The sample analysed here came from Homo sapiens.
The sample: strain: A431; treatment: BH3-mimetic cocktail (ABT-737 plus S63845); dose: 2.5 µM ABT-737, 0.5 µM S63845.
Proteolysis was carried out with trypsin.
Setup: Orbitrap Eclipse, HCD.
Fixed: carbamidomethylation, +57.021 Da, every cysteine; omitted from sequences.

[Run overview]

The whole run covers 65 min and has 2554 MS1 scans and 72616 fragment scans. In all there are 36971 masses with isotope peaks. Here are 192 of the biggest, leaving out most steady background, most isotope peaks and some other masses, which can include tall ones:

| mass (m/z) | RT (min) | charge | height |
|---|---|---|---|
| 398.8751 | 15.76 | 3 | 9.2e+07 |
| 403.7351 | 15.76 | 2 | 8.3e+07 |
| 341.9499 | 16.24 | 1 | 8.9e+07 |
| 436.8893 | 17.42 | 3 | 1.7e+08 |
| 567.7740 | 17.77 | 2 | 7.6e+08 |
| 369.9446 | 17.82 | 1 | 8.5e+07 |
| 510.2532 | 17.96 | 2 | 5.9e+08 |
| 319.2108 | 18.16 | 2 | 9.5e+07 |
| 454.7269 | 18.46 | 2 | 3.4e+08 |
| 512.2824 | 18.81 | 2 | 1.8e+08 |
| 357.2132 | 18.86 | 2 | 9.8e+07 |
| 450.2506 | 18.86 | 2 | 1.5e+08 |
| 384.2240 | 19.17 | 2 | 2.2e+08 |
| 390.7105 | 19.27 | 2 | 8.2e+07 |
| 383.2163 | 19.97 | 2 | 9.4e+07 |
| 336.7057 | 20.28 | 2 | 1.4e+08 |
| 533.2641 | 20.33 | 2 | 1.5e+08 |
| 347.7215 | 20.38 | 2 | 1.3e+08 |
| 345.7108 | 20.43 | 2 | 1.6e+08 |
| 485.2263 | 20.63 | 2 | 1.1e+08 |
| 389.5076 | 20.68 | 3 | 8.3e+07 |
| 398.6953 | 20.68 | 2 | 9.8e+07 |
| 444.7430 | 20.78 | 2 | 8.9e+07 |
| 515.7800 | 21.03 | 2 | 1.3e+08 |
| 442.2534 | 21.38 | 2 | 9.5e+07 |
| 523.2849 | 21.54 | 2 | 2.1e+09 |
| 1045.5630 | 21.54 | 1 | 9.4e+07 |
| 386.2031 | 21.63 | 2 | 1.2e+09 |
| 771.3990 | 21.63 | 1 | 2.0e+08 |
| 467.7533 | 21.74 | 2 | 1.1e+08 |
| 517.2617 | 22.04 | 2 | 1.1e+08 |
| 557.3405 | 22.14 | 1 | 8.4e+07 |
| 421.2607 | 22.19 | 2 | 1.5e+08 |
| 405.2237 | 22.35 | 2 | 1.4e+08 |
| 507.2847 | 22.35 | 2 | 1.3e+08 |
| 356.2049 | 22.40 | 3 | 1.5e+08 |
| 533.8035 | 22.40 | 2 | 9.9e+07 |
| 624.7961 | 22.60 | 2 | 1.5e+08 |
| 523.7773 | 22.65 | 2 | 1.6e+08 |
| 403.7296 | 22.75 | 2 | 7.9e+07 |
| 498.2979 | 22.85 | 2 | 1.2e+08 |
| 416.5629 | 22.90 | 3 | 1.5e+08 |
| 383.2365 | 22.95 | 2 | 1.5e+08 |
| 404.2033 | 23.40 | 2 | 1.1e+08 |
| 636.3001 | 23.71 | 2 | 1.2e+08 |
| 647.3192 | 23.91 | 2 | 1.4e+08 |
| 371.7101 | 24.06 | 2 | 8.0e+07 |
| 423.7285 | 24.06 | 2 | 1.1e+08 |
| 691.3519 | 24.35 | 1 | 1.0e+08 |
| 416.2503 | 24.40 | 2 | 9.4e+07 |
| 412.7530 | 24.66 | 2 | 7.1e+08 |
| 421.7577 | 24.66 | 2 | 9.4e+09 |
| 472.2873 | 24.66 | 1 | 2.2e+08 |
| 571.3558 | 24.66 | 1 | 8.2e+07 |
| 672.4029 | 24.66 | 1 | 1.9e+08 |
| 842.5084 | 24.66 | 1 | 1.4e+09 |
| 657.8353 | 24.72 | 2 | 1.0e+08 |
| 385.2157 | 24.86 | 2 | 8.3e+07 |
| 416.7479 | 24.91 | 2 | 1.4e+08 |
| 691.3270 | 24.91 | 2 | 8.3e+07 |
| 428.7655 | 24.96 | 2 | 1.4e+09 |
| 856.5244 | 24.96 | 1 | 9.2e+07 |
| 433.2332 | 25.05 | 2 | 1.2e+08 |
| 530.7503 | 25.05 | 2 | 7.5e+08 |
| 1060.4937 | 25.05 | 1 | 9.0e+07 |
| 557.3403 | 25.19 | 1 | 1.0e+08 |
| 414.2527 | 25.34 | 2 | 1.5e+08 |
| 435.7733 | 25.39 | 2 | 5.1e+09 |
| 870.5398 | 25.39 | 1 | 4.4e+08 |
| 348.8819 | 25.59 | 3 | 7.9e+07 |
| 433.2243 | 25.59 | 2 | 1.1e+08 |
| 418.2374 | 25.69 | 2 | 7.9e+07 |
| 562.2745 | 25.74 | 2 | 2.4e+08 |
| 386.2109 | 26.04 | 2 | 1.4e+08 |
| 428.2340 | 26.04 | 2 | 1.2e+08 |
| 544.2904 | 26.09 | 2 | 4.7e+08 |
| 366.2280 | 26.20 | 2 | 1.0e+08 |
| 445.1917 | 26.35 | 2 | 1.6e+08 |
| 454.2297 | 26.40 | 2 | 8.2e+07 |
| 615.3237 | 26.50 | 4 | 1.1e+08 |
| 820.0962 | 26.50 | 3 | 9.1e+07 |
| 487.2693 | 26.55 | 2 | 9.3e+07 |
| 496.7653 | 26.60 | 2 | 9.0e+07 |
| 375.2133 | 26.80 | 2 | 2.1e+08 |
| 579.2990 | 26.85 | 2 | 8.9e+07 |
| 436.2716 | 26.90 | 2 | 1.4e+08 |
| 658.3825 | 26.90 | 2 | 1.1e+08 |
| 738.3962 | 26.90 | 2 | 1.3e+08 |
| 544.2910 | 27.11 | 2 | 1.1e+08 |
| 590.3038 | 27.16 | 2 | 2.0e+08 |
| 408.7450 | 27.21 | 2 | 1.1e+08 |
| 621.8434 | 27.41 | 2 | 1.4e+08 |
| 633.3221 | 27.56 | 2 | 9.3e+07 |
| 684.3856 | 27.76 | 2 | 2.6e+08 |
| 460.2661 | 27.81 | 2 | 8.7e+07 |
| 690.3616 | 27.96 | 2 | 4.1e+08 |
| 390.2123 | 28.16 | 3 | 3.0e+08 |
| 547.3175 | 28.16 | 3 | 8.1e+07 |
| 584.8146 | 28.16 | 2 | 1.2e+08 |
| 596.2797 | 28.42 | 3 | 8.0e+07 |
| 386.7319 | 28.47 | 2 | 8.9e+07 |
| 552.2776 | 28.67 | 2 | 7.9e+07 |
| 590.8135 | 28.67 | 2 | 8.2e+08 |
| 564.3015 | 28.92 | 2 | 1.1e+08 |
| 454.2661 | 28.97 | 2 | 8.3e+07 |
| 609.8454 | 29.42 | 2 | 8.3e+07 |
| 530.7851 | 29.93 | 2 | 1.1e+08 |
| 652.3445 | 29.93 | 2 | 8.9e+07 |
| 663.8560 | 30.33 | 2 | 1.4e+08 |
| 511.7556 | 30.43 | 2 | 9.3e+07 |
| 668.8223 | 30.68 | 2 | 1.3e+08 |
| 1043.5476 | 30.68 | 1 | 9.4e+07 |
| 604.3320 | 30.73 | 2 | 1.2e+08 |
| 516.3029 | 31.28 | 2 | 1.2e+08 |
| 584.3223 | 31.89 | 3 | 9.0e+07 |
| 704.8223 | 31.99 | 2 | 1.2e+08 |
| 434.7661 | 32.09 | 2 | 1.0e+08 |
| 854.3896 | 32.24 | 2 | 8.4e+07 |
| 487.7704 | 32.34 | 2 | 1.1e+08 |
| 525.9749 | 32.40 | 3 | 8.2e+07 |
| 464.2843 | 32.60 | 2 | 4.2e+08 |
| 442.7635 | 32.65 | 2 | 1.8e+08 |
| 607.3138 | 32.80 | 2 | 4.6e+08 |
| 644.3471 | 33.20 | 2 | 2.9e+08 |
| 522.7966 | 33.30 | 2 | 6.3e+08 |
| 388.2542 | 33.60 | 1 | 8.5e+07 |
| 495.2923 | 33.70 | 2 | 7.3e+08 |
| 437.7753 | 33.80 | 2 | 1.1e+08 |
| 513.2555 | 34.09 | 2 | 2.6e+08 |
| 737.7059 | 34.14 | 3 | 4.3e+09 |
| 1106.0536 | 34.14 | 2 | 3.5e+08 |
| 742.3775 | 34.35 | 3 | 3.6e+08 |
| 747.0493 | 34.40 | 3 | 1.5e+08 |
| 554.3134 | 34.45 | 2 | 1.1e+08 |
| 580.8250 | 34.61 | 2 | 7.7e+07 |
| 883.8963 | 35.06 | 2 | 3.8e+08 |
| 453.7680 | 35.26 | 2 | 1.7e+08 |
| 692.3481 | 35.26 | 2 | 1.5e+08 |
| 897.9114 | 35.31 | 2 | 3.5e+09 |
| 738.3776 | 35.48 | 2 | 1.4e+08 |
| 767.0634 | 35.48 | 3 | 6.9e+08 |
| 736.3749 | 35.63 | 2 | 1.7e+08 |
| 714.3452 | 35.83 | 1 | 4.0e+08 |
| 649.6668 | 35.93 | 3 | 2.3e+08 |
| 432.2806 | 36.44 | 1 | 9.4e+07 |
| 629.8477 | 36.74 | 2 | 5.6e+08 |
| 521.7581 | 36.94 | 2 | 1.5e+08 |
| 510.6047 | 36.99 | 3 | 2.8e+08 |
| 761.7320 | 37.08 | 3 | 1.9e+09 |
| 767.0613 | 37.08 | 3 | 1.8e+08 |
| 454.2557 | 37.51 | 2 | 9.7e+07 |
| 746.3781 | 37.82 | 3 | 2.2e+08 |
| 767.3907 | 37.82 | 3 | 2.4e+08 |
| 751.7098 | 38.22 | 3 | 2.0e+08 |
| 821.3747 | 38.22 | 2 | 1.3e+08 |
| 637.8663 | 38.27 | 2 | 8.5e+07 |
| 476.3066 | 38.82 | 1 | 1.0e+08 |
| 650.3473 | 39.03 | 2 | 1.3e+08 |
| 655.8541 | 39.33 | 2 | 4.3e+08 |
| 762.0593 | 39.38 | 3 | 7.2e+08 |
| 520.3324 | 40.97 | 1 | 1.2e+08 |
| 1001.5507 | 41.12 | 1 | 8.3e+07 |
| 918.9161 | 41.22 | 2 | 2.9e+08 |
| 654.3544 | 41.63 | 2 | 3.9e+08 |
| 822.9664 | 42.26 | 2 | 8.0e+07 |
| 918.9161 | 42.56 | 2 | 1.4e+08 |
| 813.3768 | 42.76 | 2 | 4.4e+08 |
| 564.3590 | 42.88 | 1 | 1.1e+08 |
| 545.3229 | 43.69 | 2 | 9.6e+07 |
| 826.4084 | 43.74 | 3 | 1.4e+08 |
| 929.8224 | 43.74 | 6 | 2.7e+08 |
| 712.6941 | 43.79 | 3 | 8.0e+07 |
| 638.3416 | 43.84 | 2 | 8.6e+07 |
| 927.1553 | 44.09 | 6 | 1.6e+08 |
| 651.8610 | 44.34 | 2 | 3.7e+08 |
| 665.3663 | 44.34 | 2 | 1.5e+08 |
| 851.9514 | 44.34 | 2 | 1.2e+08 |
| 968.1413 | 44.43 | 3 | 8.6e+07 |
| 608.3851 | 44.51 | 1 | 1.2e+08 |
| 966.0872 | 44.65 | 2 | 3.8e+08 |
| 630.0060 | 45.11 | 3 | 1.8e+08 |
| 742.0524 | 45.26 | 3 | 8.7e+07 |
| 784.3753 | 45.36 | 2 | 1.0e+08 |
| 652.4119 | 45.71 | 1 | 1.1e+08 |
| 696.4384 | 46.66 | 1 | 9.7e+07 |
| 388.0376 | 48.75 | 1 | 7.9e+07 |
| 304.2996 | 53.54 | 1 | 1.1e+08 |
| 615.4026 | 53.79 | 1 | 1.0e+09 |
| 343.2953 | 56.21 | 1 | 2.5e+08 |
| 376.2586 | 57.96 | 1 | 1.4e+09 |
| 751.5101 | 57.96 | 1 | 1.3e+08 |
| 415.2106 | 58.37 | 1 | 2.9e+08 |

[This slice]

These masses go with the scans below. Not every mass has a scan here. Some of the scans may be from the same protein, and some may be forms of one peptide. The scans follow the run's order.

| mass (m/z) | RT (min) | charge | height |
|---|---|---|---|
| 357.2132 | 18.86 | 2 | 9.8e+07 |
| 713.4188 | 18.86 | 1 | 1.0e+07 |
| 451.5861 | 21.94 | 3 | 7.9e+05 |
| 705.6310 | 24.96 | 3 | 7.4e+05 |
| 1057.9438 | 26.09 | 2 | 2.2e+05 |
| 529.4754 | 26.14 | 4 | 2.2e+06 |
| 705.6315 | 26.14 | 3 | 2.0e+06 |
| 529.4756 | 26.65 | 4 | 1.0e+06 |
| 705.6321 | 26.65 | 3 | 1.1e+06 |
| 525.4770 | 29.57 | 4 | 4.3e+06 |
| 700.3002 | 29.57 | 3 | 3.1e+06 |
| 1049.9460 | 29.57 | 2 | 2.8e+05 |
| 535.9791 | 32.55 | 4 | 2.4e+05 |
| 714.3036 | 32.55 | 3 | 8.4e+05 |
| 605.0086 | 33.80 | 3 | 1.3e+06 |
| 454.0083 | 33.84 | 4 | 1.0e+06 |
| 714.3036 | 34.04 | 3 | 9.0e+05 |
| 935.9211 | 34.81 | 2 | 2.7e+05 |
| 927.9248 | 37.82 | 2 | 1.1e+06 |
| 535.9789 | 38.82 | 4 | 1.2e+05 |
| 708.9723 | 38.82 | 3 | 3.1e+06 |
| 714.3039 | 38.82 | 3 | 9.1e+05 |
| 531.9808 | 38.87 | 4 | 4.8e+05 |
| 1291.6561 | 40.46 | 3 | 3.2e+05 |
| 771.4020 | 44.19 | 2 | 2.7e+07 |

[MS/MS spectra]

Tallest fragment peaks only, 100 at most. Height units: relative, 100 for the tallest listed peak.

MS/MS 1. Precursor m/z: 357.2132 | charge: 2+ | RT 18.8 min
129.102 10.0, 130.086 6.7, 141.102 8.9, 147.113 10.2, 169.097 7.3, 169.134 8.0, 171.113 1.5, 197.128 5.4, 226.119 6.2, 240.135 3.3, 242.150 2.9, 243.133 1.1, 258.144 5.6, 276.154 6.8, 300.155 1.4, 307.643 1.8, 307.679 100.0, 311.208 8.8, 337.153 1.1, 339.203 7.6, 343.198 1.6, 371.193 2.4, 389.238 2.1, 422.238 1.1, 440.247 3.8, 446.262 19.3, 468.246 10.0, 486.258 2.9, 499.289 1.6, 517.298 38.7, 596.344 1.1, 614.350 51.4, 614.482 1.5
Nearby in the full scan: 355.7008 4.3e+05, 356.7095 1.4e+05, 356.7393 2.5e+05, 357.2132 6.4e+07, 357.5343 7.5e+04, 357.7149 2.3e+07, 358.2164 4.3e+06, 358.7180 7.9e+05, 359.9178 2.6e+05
Rank 1: VPAGLEK, almost certain
Peak identities: y1-H2O 129.102 | y1-NH3 130.086 | internal-PA-CO 141.102 | y1 147.113 | internal-PA 169.097 | a2 169.134 | internal-GL 171.113 | b2 197.128 | internal-PAG 226.119 | internal-AGL 242.150 | internal-LE 243.133 | y2-H2O 258.144 | y2 276.154 | internal-GLE 300.155 | y6 2+ 307.679 | internal-PAGL 339.203 | internal-AGLE 371.193 | y3 389.238 | y4 446.262 | internal-PAGLE 468.246 | y5-H2O 499.289 | y5 517.298 | y6-H2O 596.344 | y6 614.350

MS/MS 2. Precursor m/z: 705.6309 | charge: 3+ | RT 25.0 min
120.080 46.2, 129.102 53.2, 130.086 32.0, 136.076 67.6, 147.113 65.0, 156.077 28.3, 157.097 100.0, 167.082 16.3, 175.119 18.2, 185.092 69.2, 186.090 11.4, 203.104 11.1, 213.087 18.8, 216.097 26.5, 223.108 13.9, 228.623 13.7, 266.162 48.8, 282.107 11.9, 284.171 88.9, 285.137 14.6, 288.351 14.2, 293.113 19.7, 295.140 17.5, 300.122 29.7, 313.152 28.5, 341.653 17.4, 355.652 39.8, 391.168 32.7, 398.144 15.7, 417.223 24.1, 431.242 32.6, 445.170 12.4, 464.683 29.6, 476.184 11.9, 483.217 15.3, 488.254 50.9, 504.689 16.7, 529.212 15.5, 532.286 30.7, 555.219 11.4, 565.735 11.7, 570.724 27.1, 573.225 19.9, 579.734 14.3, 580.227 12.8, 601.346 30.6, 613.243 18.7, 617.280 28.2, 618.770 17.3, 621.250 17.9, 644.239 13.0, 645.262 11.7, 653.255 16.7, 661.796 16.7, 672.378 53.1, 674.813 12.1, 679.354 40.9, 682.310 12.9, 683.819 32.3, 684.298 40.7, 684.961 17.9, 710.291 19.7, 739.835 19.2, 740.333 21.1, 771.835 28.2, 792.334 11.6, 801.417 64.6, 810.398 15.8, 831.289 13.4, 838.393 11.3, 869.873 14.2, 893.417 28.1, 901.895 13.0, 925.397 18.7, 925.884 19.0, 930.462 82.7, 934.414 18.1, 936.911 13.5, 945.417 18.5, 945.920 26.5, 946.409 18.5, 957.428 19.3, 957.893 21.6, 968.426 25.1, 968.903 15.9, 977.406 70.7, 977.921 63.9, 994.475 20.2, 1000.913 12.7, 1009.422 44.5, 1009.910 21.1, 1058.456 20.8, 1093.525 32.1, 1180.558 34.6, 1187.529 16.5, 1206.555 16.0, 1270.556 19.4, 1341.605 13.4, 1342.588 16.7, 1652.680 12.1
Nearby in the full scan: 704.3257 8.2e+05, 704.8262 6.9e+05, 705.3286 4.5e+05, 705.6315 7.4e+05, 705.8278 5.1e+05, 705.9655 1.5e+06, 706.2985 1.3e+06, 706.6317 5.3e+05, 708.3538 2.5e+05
Rank 1: PSQMEHAM(+15.99)ETM(+15.99)MFTFHK, highly likely
Peak identities: F immonium 120.080 | y1-H2O 129.102 | y1-NH3 130.086 | y1 147.113 | a2 157.097 | b2-H2O 167.082 | b2 185.092 | y2-H2O 266.162 | y2 284.171 | b3-H2O 295.140 | b3 313.152 | b6 2+ 355.652 | b7 2+ 391.168 | y3 431.242 | b8 2+ 464.683 | internal-SQME 476.184 | b9 2+ 529.212 | y4 532.286 | b5-H2O 555.219 | b10-H2O 2+ 570.724 | b5 573.225 | b10 2+ 579.734 | b11-H2O 2+ 644.239 | b11 2+ 653.255 | y5 679.354 | prec-CH4SO 3+ 684.298 | b6 710.291 | y12-CH4SO 2+ 739.835 | y12-CH4SO 2+ iso1 740.333 | y12 2+ 771.835 | y6 810.398 | y7 957.428 | y16-NH3 2+ 1000.913 | y16 2+ 1009.422 | y9 1187.529 | y10-CH4SO 1270.556 | y11-CH4SO 1341.605

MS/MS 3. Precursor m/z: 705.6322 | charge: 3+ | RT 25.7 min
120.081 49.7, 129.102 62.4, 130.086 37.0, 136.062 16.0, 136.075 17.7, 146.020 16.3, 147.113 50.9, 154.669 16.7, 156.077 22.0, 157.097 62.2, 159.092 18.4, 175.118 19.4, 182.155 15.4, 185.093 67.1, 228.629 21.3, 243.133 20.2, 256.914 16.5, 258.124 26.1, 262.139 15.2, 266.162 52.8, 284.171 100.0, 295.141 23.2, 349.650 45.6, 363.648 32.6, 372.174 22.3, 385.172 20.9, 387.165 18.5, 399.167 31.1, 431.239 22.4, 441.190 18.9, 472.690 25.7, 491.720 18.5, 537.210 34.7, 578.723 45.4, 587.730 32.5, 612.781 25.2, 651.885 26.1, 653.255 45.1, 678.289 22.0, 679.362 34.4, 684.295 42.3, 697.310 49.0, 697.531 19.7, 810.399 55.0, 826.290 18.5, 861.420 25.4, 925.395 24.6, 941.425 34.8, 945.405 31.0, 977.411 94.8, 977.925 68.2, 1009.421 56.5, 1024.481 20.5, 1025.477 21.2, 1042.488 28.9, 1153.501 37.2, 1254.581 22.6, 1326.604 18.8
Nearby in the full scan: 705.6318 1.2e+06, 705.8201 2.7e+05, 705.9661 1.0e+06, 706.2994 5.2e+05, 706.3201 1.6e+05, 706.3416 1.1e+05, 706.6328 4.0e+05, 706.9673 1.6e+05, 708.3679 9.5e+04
Same precursor as scan 2. A modification may sit on another residue here, which would move the fragments between the two sites. Shared peaks include scan 2's b2, b11 2+, y1, y2, y3, y5, y6 and y16 2+.
Rank 1: PSQM(+15.99)EHAM(+15.99)ETMMFTFHK, almost certain
Peak identities: F immonium 120.081 | y1-H2O 129.102 | y1-NH3 130.086 | y1 147.113 | a2 157.097 | b2 185.093 | y2-H2O 266.162 | y2 284.171 | b3-H2O 295.141 | b6 2+ 363.648 | b7 2+ 399.167 | y3 431.239 | b8 2+ 472.690 | b9 2+ 537.210 | b10-H2O 2+ 578.723 | b10 2+ 587.730 | b11 2+ 653.255 | y5 679.362 | y6 810.399 | y16 2+ 1009.421 | y8-H2O 1024.481 | y8-H2O iso1 1025.477 | y8 1042.488

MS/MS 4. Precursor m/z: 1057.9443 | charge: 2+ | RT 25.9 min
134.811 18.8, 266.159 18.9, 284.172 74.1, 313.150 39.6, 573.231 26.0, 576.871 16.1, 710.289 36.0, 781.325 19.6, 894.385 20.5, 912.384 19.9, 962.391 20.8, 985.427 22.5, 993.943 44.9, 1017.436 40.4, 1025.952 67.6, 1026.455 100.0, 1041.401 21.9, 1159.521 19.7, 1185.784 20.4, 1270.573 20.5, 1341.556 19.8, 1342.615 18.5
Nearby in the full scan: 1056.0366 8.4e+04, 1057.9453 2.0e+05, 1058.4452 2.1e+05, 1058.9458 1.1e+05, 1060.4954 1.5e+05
Same neutral mass as scan 2, at another charge. A modification may sit on another residue here, which would move the fragments between the two sites. Recurring here: scan 2's b3, b5, b6 and y2.
Rank 1: PSQMEHAMETM(+15.99)M(+15.99)FTFHK, more likely than not; alternatively PSQMEHAM(+15.99)ETM(+15.99)MFTFHK, less likely; alternatively PSQMEHAM(+15.99)ETMM(+15.99)FTFHK, less likely
Localization is not certain.
Peak identities (top candidate): y2-H2O 266.159 | y2 284.172 | b3 313.150 | b5 573.231 | b6 710.289 | b7 781.325 | b9 1041.401

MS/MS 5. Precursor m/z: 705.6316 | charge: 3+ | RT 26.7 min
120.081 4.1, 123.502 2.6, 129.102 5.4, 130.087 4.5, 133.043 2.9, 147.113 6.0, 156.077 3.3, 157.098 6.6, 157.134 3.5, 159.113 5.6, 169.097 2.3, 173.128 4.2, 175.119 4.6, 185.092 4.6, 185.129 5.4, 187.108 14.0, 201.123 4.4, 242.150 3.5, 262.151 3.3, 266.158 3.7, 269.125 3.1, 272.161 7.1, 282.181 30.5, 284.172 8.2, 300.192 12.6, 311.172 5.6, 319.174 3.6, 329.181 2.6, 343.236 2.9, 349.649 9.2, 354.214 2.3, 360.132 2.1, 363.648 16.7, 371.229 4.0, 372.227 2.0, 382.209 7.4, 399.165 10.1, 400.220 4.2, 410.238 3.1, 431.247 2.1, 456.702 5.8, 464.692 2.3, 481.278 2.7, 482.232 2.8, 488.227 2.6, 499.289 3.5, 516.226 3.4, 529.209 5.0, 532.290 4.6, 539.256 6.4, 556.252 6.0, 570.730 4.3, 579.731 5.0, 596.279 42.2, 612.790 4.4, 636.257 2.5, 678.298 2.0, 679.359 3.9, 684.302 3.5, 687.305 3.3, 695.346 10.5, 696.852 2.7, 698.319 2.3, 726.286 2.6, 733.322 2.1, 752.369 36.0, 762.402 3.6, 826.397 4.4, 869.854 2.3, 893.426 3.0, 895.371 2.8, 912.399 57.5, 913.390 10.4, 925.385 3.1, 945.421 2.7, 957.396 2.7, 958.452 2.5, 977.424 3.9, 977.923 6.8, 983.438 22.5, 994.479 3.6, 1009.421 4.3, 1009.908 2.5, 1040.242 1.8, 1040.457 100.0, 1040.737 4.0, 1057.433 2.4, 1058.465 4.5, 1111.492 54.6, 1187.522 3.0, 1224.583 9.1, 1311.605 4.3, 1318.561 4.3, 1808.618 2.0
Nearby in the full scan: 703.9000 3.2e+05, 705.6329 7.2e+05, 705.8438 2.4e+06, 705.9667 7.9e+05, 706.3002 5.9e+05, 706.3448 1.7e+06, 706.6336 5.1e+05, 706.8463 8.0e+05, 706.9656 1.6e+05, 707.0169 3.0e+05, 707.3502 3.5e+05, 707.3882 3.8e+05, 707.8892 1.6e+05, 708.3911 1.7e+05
The same precursor as scan 3. A modification may sit on another residue here, which would move the fragments between the two sites. Recurring here: that scan's b2, b6 2+, b7 2+, y1, y2, y3, y5 and y16 2+.
Rank 1: PSQM(+15.99)EHAMETMM(+15.99)FTFHK, highly likely; alternatively PSQM(+15.99)EHAMETM(+15.99)MFTFHK, less likely
Localization is not certain.
Peak identities (top candidate): F immonium 120.081 | y1-H2O 129.102 | y1-NH3 130.087 | y1 147.113 | a2 157.098 | b2 185.092 | y2 284.172 | b6 2+ 363.648 | b7 2+ 399.165 | y3 431.247 | b8 2+ 464.692 | b9 2+ 529.209 | y4 532.290 | b10-H2O 2+ 570.730 | b10 2+ 579.731 | b11-H2O 2+ 636.257 | y5 679.359 | prec-CH4SO 3+ 684.302 | b6 726.286 | b7-CH4SO 733.322 | y6 826.397 | y15-NH3 2+ 957.396 | y16-CH4SO 2+ 977.424 | y16-CH4SO 2+ iso1 977.923 | y8-CH4SO 994.479 | y16 2+ 1009.421 | y8-H2O 1040.457 | y8 1058.465 | y9 1187.522 | y10 1318.561
Apparently also in the isolation window: VSLAGACGVGGYGSR (2+, m/z 705.84): y1 175.119 | b2 187.108 | y2 262.151 | b3 300.192 | y3 319.174 | b4 371.229 | y4 482.232 | b6 499.289 | y5 539.256 | y6 596.279 | y7 695.346 | y8 752.369 | y9 912.399 | y10 983.438 | y12 1111.492 | y13 1224.583 | y14 1311.605

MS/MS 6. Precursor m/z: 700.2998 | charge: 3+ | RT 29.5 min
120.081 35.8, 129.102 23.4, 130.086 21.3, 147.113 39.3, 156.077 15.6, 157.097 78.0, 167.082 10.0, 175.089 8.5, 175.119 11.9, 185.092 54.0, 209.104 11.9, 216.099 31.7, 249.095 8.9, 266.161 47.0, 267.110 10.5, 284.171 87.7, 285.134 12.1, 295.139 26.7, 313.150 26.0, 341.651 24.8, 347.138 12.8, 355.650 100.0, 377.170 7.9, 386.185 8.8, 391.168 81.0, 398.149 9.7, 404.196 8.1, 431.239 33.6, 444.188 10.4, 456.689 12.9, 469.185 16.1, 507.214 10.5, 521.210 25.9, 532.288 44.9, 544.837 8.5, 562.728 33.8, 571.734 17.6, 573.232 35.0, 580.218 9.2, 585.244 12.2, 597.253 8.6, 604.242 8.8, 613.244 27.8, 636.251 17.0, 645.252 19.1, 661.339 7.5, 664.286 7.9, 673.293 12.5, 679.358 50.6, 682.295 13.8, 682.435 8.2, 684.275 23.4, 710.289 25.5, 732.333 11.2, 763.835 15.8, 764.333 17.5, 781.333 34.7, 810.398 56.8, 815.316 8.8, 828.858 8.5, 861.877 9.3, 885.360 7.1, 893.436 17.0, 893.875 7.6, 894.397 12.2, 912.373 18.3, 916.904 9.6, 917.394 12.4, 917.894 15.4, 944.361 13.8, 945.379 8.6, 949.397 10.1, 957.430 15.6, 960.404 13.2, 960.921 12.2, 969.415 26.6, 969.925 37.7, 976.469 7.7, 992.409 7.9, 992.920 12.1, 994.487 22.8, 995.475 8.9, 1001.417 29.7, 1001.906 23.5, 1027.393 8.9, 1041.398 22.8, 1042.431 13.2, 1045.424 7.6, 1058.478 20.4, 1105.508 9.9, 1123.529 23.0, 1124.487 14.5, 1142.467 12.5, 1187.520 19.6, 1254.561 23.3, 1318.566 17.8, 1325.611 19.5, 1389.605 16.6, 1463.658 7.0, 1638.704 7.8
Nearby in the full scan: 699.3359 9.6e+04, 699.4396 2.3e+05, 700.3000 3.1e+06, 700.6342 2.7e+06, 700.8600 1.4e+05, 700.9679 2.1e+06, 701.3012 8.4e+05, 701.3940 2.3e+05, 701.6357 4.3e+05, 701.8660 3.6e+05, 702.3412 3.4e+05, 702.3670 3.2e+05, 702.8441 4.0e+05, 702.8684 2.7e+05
Relative to scan 2, this peptide measures about 15.99 Da lighter. Recurring here: scan 2's y1, y2, y3, y4, y5, y6, y7 and y9. Moved by the same mass, divided by the ion's charge: scan 2's b8 2+ to 456.689, b9 2+ to 521.210, b10 2+ to 571.734, b11 2+ to 645.252, y12 2+ to 763.835.
Rank 1: PSQMEHAMETM(+15.99)MFTFHK, almost certain
Peak identities: F immonium 120.081 | y1-H2O 129.102 | y1-NH3 130.086 | y1 147.113 | a2 157.097 | b2-H2O 167.082 | b2 185.092 | internal-HA 209.104 | internal-SQ 216.099 | y2-H2O 266.161 | internal-EH 267.110 | y2 284.171 | internal-FH 285.134 | b3-H2O 295.139 | b3 313.150 | b6-NH3 2+ 347.138 | b6 2+ 355.650 | internal-TFH 386.185 | b7 2+ 391.168 | internal-MEH 398.149 | y3 431.239 | b4 444.188 | b8 2+ 456.689 | internal-MEHA 469.185 | b9 2+ 521.210 | y4 532.288 | b10-H2O 2+ 562.728 | b10 2+ 571.734 | b5 573.232 | b11-H2O 2+ 636.251 | b11 2+ 645.252 | y5-H2O 661.339 | y5 679.358 | a6 682.295 | b6 710.289 | y12 2+ 763.835 | y12 2+ iso1 764.333 | b7 781.333 | y6 810.398 | y14-CH4SO 2+ 861.877 | y14-NH3 2+ 885.360 | y7-CH4SO 893.436 | y14 2+ 893.875 | b8 912.373 | y15-NH3 2+ 949.397 | y7 957.430 | y16-CH4SO 2+ 969.415 | y16-H2O 2+ 992.409 | y8-CH4SO 994.487 | y16 2+ 1001.417 | y8 1058.478 | y9-CH4SO 1123.529 | b10 1142.467 | y9 1187.520 | y10-CH4SO 1254.561 | y10 1318.566 | y11 1389.605

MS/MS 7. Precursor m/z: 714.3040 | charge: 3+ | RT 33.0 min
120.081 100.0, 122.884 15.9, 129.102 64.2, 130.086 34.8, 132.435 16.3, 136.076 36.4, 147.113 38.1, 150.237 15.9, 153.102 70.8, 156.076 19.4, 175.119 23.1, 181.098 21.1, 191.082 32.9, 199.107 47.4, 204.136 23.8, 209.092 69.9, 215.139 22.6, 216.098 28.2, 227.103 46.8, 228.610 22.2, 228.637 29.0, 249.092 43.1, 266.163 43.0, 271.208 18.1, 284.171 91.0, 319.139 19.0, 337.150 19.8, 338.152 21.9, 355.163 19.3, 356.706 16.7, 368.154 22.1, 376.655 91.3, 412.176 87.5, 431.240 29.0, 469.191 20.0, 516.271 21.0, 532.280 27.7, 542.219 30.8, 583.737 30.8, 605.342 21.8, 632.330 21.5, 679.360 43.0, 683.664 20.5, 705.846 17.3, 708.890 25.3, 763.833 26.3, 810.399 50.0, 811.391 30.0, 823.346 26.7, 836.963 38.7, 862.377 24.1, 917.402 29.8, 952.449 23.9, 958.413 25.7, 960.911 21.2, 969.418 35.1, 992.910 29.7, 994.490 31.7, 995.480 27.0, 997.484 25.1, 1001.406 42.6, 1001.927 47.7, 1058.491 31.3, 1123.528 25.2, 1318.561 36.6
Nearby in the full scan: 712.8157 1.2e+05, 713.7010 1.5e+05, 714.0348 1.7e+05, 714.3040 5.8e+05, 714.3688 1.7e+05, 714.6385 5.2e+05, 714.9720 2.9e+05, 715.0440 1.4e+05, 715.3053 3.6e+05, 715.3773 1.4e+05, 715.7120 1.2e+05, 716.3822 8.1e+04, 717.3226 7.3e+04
Compared with scan 3, this peptide measures about 26.02 Da heavier. Shared peaks include scan 3's y1, y2, y3, y5 and y6. Moved by the same mass, divided by the ion's charge: scan 3's b6 2+ to 376.655, b7 2+ to 412.176.
Rank 1: (+42.01)-PSQMEHAMETM(+15.99)MFTFHK, highly likely
Peak identities: F immonium 120.081 | y1-H2O 129.102 | y1-NH3 130.086 | y1 147.113 | a2 199.107 | b2-H2O 209.092 | internal-SQ 216.098 | b2 227.103 | internal-TM(+15.99) 249.092 | y2-H2O 266.163 | y2 284.171 | b3-H2O 337.150 | b3 355.163 | b6 2+ 376.655 | b7 2+ 412.176 | y3 431.240 | internal-MEHA 469.191 | y4 532.280 | b9 2+ 542.219 | b10-H2O 2+ 583.737 | y5 679.360 | y12 2+ 763.833 | y6 810.399 | b7 823.346 | y16-CH4SO 2+ 969.418 | y16-NH3 2+ 992.910 | y8-CH4SO 994.490 | y16 2+ 1001.406 | y8 1058.491 | y9-CH4SO 1123.528 | y10 1318.561

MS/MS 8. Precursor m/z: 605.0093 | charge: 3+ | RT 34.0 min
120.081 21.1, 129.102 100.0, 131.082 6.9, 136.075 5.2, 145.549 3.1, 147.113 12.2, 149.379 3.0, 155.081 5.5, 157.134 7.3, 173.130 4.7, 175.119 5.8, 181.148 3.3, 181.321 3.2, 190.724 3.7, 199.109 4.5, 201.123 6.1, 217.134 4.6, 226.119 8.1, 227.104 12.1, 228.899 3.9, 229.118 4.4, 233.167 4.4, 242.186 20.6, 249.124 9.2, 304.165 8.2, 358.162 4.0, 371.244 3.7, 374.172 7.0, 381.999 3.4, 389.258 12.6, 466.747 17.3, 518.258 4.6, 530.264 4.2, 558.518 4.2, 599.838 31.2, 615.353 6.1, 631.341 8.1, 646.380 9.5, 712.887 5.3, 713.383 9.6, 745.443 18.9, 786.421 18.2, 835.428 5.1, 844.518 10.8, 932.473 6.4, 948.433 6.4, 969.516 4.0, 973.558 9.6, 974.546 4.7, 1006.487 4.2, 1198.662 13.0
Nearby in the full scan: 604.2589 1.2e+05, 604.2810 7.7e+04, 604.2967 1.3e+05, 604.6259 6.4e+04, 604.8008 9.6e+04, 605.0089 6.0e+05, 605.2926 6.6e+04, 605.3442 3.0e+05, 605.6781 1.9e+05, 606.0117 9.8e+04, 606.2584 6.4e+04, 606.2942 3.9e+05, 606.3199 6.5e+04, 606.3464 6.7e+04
Rank 1: LKFPEPQEVVEELKK, almost certain
Peak identities: F immonium 120.081 | y1-H2O 129.102 | y1 147.113 | b2 242.186 | internal-VEE 358.162 | b3-H2O 371.244 | internal-FPE 374.172 | b3 389.258 | y10 2+ 599.838 | b5 615.353 | y5 646.380 | y12 2+ 712.887 | y6 745.443 | y13 2+ 786.421 | y7 844.518 | b8 969.516 | y8 973.558 | y10 1198.662

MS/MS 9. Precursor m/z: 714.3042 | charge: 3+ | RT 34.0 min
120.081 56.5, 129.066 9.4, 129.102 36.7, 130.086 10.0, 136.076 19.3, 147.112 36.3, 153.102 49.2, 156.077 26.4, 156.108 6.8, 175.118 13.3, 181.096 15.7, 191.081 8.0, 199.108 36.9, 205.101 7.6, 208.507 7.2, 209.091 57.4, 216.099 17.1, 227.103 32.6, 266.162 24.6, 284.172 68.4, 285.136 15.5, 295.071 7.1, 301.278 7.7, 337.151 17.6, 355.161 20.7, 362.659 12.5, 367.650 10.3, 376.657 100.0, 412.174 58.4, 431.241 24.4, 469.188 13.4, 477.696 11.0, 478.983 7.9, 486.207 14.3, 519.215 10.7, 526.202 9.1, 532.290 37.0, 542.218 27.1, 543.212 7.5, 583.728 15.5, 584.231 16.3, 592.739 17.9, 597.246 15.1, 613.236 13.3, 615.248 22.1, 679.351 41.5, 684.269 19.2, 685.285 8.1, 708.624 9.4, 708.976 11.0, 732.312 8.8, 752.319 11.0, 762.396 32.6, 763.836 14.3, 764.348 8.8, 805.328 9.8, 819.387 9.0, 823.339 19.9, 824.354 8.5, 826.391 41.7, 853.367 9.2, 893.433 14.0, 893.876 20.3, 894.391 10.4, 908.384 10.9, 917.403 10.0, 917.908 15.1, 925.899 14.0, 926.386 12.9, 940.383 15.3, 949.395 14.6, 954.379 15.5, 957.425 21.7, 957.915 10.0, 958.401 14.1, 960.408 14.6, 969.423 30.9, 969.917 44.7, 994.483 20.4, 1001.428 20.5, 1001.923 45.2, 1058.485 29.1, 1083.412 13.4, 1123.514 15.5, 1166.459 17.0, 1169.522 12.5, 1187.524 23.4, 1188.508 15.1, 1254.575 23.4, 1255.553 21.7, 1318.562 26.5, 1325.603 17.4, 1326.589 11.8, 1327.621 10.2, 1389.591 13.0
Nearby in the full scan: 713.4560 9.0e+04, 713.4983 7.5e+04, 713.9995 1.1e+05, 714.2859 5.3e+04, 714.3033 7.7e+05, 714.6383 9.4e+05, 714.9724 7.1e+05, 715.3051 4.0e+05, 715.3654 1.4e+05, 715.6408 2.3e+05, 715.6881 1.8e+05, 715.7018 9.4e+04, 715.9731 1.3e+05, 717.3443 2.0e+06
The same precursor as scan 7. A modification may sit on another residue here, which would move the fragments between the two sites. Recurring here: that scan's y2, y3, y4, y5, y8, y10, y12 2+ and y16 2+.
Rank 1: (+42.01)-PSQMEHAMETMM(+15.99)FTFHK, highly likely; alternatively (+42.01)-PSQMEHAMETM(+15.99)MFTFHK, less likely
Localization is not certain.
Peak identities (top candidate): F immonium 120.081 | y1-H2O 129.102 | y1-NH3 130.086 | y1 147.112 | a2 199.108 | b2-H2O 209.091 | internal-SQ 216.099 | b2 227.103 | y2-H2O 266.162 | y2 284.172 | internal-FH 285.136 | b3-H2O 337.151 | b3 355.161 | b6-H2O 2+ 367.650 | b6 2+ 376.657 | b7 2+ 412.174 | y3 431.241 | b8-NH3 2+ 469.188 | b8 2+ 477.696 | b4 486.207 | y4 532.290 | b9 2+ 542.218 | b10-H2O 2+ 583.728 | b10-NH3 2+ 584.231 | b10 2+ 592.739 | b5 615.248 | y5 679.351 | prec-NH3 3+ 708.624 | y6-CH4SO 762.396 | y12 2+ 763.836 | b7-H2O 805.328 | b7 823.339 | y6 826.391 | y7-CH4SO 893.433 | y14 2+ 893.876 | a8 926.386 | y15-NH3 2+ 949.395 | b8 954.379 | y7 957.425 | y15 2+ 957.915 | y16-CH4SO 2+ 969.423 | y16-CH4SO 2+ iso1 969.917 | y8-CH4SO 994.483 | y16 2+ 1001.428 | y16 2+ iso1 1001.923 | y8 1058.485 | b9 1083.412 | b10-H2O 1166.459 | y9-H2O 1169.522 | y9 1187.524 | y10 1318.562 | y11-CH4SO 1325.603 | y11 1389.591

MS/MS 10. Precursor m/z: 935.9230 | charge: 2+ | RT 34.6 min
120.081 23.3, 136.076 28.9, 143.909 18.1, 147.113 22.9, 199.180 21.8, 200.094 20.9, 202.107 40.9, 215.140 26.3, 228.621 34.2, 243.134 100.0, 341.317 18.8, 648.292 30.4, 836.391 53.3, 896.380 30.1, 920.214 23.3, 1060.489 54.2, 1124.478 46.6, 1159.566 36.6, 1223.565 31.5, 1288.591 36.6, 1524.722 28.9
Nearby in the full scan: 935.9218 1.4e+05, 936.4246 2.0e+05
Rank 1: IEFEEVDITM(+15.99)SEEQR, highly likely
Peak identities: F immonium 120.081 | a2 215.140 | b2 243.134 | b5 648.292 | y7 896.380 | y9-CH4SO 1060.489 | y9 1124.478 | y10-CH4SO 1159.566 | b10 1223.565

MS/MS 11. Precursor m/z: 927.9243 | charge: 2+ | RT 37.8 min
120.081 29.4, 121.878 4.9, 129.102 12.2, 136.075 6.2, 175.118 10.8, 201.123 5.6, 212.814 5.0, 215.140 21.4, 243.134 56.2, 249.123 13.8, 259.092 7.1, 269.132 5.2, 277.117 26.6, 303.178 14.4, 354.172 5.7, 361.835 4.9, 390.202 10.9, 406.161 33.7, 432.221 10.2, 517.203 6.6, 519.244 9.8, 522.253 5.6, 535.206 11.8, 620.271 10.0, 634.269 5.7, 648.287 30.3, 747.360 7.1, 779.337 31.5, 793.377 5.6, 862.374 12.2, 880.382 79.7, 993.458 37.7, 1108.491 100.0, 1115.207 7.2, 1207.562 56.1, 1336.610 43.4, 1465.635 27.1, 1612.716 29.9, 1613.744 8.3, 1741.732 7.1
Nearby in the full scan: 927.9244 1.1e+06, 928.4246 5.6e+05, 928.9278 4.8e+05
Against scan 10, this peptide measures about 16.00 Da lighter. The peaks in common include scan 10's b2 and b5. Shifted by that mass: scan 10's b10 to 1207.562, y7 to 880.382, y9 to 1108.491.
Rank 1: IEFEEVDITMSEEQR, almost certain
Peak identities: F immonium 120.081 | y1 175.118 | a2 215.140 | b2 243.134 | internal-EF-CO 249.123 | internal-EE 259.092 | internal-EF 277.117 | y2 303.178 | b3 390.202 | internal-EFE 406.161 | y3 432.221 | b4 519.244 | internal-EFEE 535.206 | b5 648.287 | b6 747.360 | y6 779.337 | b7 862.374 | y7 880.382 | y8 993.458 | y9 1108.491 | b10 1207.562 | y11 1336.610 | y12 1465.635 | y13 1612.716 | y14 1741.732

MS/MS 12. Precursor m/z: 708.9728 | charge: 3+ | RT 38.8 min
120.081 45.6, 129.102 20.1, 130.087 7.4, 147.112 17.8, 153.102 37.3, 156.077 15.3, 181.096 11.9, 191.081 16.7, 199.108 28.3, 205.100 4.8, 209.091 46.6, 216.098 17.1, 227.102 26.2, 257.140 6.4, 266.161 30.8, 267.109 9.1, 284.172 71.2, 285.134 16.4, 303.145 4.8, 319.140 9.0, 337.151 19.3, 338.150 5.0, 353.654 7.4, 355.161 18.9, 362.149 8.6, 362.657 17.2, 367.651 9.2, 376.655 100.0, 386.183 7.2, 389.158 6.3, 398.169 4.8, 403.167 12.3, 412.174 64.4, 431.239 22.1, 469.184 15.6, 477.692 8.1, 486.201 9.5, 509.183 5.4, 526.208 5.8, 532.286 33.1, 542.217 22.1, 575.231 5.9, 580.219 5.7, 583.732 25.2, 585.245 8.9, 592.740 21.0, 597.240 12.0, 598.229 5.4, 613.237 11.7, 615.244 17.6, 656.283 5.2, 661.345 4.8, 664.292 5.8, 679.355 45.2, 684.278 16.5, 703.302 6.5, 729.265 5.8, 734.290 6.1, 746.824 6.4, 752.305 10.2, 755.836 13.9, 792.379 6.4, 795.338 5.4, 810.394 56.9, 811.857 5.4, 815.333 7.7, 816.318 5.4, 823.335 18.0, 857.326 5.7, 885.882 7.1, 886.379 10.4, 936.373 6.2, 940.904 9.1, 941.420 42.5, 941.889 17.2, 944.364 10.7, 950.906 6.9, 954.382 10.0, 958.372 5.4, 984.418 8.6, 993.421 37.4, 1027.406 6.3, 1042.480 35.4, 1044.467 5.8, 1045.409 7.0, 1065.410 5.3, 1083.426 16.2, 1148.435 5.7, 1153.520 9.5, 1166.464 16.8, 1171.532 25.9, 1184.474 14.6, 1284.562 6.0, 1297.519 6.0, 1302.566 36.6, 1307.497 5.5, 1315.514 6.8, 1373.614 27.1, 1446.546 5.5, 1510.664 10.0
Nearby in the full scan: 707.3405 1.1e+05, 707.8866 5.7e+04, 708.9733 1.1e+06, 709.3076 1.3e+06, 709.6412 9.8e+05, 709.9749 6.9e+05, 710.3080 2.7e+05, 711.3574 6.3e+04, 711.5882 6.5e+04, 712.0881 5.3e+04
Relative to scan 7, this peptide measures about 15.99 Da lighter. The peaks in common include that scan's b7 2+, b9 2+, y1, y2, y3, y4, y5 and y6. Moved by the same mass, divided by the ion's charge: scan 7's y8 to 1042.480, y10 to 1302.566, y12 2+ to 755.836, y16 2+ to 993.421.
Rank 1: (+42.01)-PSQMEHAMETMMFTFHK, almost certain
Peak identities: F immonium 120.081 | y1-H2O 129.102 | y1-NH3 130.087 | y1 147.112 | a2 199.108 | b2-H2O 209.091 | internal-SQ 216.098 | b2 227.102 | internal-FH-CO 257.140 | y2-H2O 266.161 | internal-EH 267.109 | y2 284.172 | internal-FH 285.134 | b3-H2O 337.151 | b3 355.161 | b6-H2O 2+ 367.651 | b6 2+ 376.655 | internal-TFH 386.183 | b7-H2O 2+ 403.167 | b7 2+ 412.174 | y3 431.239 | internal-MEHA 469.184 | b8 2+ 477.692 | b4 486.201 | internal-QMEH 526.208 | y4 532.286 | b9 2+ 542.217 | b10-H2O 2+ 583.732 | b10 2+ 592.740 | b5-H2O 597.240 | b5 615.244 | y5-H2O 661.345 | y5 679.355 | prec-NH3 3+ 703.302 | b6-H2O 734.290 | y12-H2O 2+ 746.824 | b6 752.305 | y12 2+ 755.836 | y6-H2O 792.379 | y6 810.394 | b7 823.335 | y14 2+ 885.882 | y14 2+ iso1 886.379 | b8-H2O 936.373 | y15-H2O 2+ 940.904 | b8 954.382 | y16-H2O 2+ 984.418 | y16 2+ 993.421 | y8 1042.480 | b9-H2O 1065.410 | b9 1083.426 | y9-H2O 1153.520 | b10-H2O 1166.464 | y9 1171.532 | b10 1184.474 | y10-H2O 1284.562 | y10 1302.566 | b11 1315.514 | y11 1373.614 | b12 1446.546 | y12 1510.664

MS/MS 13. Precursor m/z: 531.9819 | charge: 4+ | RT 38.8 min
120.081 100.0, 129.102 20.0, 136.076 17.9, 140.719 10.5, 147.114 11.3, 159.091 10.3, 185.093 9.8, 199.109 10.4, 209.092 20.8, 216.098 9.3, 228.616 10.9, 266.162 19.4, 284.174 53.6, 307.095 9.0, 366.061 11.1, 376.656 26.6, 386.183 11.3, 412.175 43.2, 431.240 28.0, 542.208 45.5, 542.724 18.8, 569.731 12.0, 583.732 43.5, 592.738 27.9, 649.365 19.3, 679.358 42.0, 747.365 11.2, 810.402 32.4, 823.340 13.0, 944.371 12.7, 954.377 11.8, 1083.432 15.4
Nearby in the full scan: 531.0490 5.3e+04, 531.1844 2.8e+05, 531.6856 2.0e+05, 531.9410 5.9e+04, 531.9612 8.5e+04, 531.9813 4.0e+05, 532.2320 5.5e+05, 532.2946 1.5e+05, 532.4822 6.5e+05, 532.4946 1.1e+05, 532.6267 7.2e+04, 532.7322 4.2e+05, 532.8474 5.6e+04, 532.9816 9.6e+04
The same neutral mass as scan 12, at another charge and at about the same time. Recurring here: scan 12's b9, b9 2+, b10 2+, y1, y2, y3, y5 and y6.
Rank 1: (+42.01)-PSQMEHAMETMMFTFHK, almost certain
Peak identities: F immonium 120.081 | y1-H2O 129.102 | y1 147.114 | a2 199.109 | b2-H2O 209.092 | internal-SQ 216.098 | y2-H2O 266.162 | y2 284.174 | b6 2+ 376.656 | internal-TFH 386.183 | b7 2+ 412.175 | y3 431.240 | b9 2+ 542.208 | b10-H2O 2+ 583.732 | b10 2+ 592.738 | y5 679.358 | y6 810.402 | b7 823.340 | b8 954.377 | b9 1083.432

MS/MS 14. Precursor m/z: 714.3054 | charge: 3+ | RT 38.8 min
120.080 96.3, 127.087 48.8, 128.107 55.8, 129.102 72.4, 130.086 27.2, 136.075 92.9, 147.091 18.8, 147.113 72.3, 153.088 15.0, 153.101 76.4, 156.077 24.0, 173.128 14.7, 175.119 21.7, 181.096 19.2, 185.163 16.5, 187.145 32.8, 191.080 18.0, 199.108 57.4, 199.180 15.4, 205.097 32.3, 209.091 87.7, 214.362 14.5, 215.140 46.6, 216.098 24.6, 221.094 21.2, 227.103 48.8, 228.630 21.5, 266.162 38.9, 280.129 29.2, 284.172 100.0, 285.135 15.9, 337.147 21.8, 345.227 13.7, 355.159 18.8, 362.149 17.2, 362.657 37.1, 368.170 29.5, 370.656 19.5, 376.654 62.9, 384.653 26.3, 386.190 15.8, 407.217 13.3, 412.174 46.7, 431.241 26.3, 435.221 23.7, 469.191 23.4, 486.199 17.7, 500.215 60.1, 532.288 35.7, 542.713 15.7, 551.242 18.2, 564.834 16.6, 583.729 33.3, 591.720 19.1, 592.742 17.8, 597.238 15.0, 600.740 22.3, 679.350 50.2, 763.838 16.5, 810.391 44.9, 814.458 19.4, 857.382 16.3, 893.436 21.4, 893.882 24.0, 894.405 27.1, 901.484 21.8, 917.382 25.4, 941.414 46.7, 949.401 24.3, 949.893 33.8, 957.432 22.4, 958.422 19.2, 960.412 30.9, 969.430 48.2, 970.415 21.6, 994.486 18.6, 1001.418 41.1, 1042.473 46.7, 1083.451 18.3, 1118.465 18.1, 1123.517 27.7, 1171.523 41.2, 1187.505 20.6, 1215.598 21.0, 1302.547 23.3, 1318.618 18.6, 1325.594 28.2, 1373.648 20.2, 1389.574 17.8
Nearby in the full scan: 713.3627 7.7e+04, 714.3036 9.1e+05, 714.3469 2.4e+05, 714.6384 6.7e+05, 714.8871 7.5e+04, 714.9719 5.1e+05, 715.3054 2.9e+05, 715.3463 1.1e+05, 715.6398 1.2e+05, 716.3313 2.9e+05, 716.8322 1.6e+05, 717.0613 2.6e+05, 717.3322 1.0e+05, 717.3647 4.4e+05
Same precursor as scan 9, but 5 min later. A modification may sit on another residue here, which would move the fragments between the two sites. The peaks in common include that scan's y2, y3, y4, y5, y11, y12 2+, y14 2+ and y16 2+.
Rank 1: (+42.01)-PSQMEHAM(+15.99)ETMMFTFHK, highly likely; alternatively (+42.01)-PSQMEHAMETM(+15.99)MFTFHK, less likely
Localization is not certain.
Peak identities (top candidate): F immonium 120.080 | y1-H2O 129.102 | y1-NH3 130.086 | y1 147.113 | a2 199.108 | b2-H2O 209.091 | b2 227.103 | y2-H2O 266.162 | y2 284.172 | b3-H2O 337.147 | b3 355.159 | b6 2+ 376.654 | b7 2+ 412.174 | y3 431.241 | b4 486.199 | y4 532.288 | b10-H2O 2+ 591.720 | b5-H2O 597.238 | b10 2+ 600.740 | y5 679.350 | y12 2+ 763.838 | y6 810.391 | y14 2+ 893.882 | y15-NH3 2+ 949.401 | y16 2+ 1001.418 | y8 1042.473 | y9 1171.523 | y11-CH4SO 1325.594 | y11 1389.574

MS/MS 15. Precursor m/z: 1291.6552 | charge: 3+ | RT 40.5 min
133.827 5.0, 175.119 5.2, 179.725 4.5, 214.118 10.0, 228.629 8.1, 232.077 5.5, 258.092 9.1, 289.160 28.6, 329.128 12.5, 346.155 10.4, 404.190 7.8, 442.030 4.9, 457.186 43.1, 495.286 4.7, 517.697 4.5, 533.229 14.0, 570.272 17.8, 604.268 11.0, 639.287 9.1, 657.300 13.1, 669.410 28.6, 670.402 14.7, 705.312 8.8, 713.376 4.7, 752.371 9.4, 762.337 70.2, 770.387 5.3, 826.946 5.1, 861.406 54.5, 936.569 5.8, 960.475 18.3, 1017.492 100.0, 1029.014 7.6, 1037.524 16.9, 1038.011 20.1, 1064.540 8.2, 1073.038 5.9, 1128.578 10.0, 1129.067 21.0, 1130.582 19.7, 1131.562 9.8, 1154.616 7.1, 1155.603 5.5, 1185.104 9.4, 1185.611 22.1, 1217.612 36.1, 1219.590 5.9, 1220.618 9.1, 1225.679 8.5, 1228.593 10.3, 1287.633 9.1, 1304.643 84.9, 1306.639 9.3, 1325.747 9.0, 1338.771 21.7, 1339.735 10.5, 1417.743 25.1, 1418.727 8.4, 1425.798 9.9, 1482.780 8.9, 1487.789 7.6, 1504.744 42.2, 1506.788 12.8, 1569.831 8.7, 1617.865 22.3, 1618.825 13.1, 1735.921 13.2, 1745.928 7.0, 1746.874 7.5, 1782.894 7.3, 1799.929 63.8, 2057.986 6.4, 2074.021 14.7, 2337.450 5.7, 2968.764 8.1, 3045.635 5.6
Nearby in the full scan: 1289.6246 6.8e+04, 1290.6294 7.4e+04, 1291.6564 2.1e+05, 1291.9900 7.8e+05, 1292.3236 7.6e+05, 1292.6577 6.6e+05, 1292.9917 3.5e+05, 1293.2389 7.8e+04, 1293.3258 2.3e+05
Rank 1: VNVTVRPGLAM(+15.99)ALSGSTEPCAQLSISSIGVVGTAEDNR, almost certain
Peak identities: y1 175.119 | b2 214.118 | internal-CA 232.077 | internal-PC 258.092 | y2 289.160 | internal-PCA 329.128 | y3 404.190 | internal-PCAQ 457.186 | b5-H2O 495.286 | y4 533.229 | internal-PCAQL 570.272 | y5 604.268 | internal-PCAQLS 657.300 | b6 669.410 | y6 705.312 | y7 762.337 | b17-H2O 2+ 826.946 | y8 861.406 | b9 936.569 | y9 960.475 | y10 1017.492 | b20 2+ 1029.014 | y20 2+ 1037.524 | b21 2+ 1064.540 | b22 2+ 1128.578 | y11 1130.582 | b11 1154.616 | b23 2+ 1185.104 | b23 2+ iso1 1185.611 | y12 1217.612 | b24-H2O 2+ 1219.590 | y36 3+ 1220.618 | b12 1225.679 | b24 2+ 1228.593 | y13-NH3 1287.633 | y13 1304.643 | b13 1338.771 | y14 1417.743 | b14 1425.798 | y15 1504.744 | b30 2+ 1506.788 | b16 1569.831 | y16 1617.865 | y17 1745.928 | b18-NH3 1782.894 | b18 1799.929 | y20 2074.021

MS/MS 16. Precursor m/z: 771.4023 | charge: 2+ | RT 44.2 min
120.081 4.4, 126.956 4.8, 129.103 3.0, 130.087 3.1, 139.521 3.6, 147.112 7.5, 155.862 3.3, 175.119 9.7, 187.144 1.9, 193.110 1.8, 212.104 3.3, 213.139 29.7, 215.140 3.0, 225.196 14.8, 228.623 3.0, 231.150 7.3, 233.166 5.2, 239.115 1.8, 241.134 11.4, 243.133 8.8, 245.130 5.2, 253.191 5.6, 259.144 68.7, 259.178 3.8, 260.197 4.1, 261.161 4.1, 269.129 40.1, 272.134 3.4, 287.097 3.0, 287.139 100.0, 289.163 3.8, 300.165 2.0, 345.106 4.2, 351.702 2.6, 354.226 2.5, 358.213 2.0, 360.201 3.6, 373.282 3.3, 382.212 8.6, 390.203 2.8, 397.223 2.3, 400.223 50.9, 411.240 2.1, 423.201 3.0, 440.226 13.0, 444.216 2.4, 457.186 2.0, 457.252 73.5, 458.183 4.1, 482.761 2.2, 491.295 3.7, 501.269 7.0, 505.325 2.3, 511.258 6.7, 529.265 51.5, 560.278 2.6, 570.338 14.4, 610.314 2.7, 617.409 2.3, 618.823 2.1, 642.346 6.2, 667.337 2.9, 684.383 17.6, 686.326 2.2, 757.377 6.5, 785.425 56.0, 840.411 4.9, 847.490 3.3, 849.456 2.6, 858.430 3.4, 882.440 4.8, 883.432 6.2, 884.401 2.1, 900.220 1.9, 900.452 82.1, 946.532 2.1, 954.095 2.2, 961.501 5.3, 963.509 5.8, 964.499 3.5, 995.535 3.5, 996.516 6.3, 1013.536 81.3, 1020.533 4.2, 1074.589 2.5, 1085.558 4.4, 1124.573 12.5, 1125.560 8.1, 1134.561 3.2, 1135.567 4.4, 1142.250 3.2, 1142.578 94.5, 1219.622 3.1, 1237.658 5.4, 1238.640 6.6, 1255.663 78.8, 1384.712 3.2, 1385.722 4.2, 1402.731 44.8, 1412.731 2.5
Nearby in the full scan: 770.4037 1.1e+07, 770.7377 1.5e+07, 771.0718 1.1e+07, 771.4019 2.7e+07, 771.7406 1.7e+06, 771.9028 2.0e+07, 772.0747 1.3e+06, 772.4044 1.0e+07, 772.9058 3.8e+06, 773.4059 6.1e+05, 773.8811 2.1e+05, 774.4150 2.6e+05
Rank 1: (+42.01)-PFLELDTNLPANR, almost certain
Peak identities: F immonium 120.081 | y1 175.119 | internal-LE-CO 215.140 | internal-FL-CO 233.166 | internal-LE 243.133 | a2 259.144 | internal-FL 261.161 | b2-H2O 269.129 | y2-NH3 272.134 | b2 287.139 | y2 289.163 | y3 360.201 | b3-H2O 382.212 | internal-FLE 390.203 | b3 400.223 | y4-NH3 440.226 | y4 457.252 | a4 501.269 | b4-H2O 511.258 | b4 529.265 | y5 570.338 | b5 642.346 | y6 684.383 | b6 757.377 | y7 785.425 | b7-H2O 840.411 | b7 858.430 | y8-H2O 882.440 | y8-NH3 883.432 | y8 900.452 | y9-H2O 995.535 | y9-NH3 996.516 | y9 1013.536 | b9 1085.558 | y10-H2O 1124.573 | y10-NH3 1125.560 | y10 1142.578 | y11-H2O 1237.658 | y11-NH3 1238.640 | y11 1255.663 | y12-H2O 1384.712 | y12-H2O iso1 1385.722 | y12 1402.731

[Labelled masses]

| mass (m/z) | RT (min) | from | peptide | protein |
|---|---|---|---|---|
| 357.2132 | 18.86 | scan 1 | VPAGLEK | DDT (or a close relative) |
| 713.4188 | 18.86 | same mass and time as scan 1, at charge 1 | VPAGLEK | DDT (or a close relative) |
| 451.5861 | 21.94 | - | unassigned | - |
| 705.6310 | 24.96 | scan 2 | PSQMEHAM(+15.99)ETM(+15.99)MFTFHK | S100A10 |
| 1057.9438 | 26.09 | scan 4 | PSQMEHAMETM(+15.99)M(+15.99)FTFHK (site uncertain) | S100A10 |
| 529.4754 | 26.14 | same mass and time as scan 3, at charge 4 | PSQM(+15.99)EHAM(+15.99)ETMMFTFHK | S100A10 |
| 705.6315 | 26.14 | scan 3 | PSQM(+15.99)EHAM(+15.99)ETMMFTFHK | S100A10 |
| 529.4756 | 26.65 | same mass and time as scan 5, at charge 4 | PSQM(+15.99)EHAMETMM(+15.99)FTFHK (site uncertain) | S100A10 |
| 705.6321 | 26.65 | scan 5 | PSQM(+15.99)EHAMETMM(+15.99)FTFHK (site uncertain) | S100A10 |
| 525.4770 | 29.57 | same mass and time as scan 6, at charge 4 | PSQMEHAMETM(+15.99)MFTFHK | S100A10 |
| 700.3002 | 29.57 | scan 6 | PSQMEHAMETM(+15.99)MFTFHK | S100A10 |
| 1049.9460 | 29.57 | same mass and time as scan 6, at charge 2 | PSQMEHAMETM(+15.99)MFTFHK | S100A10 |
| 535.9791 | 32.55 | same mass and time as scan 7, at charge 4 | (+42.01)-PSQMEHAMETM(+15.99)MFTFHK | S100A10 |
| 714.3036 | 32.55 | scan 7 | (+42.01)-PSQMEHAMETM(+15.99)MFTFHK | S100A10 |
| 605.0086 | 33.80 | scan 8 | LKFPEPQEVVEELKK | SELENOH |
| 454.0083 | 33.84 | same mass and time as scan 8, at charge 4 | LKFPEPQEVVEELKK | SELENOH |
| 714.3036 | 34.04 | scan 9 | (+42.01)-PSQMEHAMETMM(+15.99)FTFHK (site uncertain) | S100A10 |
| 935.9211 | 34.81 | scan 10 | IEFEEVDITM(+15.99)SEEQR | SH3BGRL2 |
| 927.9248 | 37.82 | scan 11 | IEFEEVDITMSEEQR | SH3BGRL2 |
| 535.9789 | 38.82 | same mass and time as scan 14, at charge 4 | (+42.01)-PSQMEHAM(+15.99)ETMMFTFHK (site uncertain) | S100A10 |
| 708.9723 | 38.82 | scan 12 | (+42.01)-PSQMEHAMETMMFTFHK | S100A10 |
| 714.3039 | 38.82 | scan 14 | (+42.01)-PSQMEHAM(+15.99)ETMMFTFHK (site uncertain) | S100A10 |
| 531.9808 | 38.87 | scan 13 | (+42.01)-PSQMEHAMETMMFTFHK | S100A10 |
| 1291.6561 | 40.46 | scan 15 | VNVTVRPGLAM(+15.99)ALSGSTEPCAQLSISSIGVVGTAEDNR | DDT (or a close relative) |
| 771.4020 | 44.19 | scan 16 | (+42.01)-PFLELDTNLPANR | DDT (or a close relative) |

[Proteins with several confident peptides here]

- Scans 1, 15 and 16: 3 peptides of D-dopachrome decarboxylase (DDT, P30046). These scans cover residues 2-21 and 38-75 of its 118 residues. Each could also come from a close relative.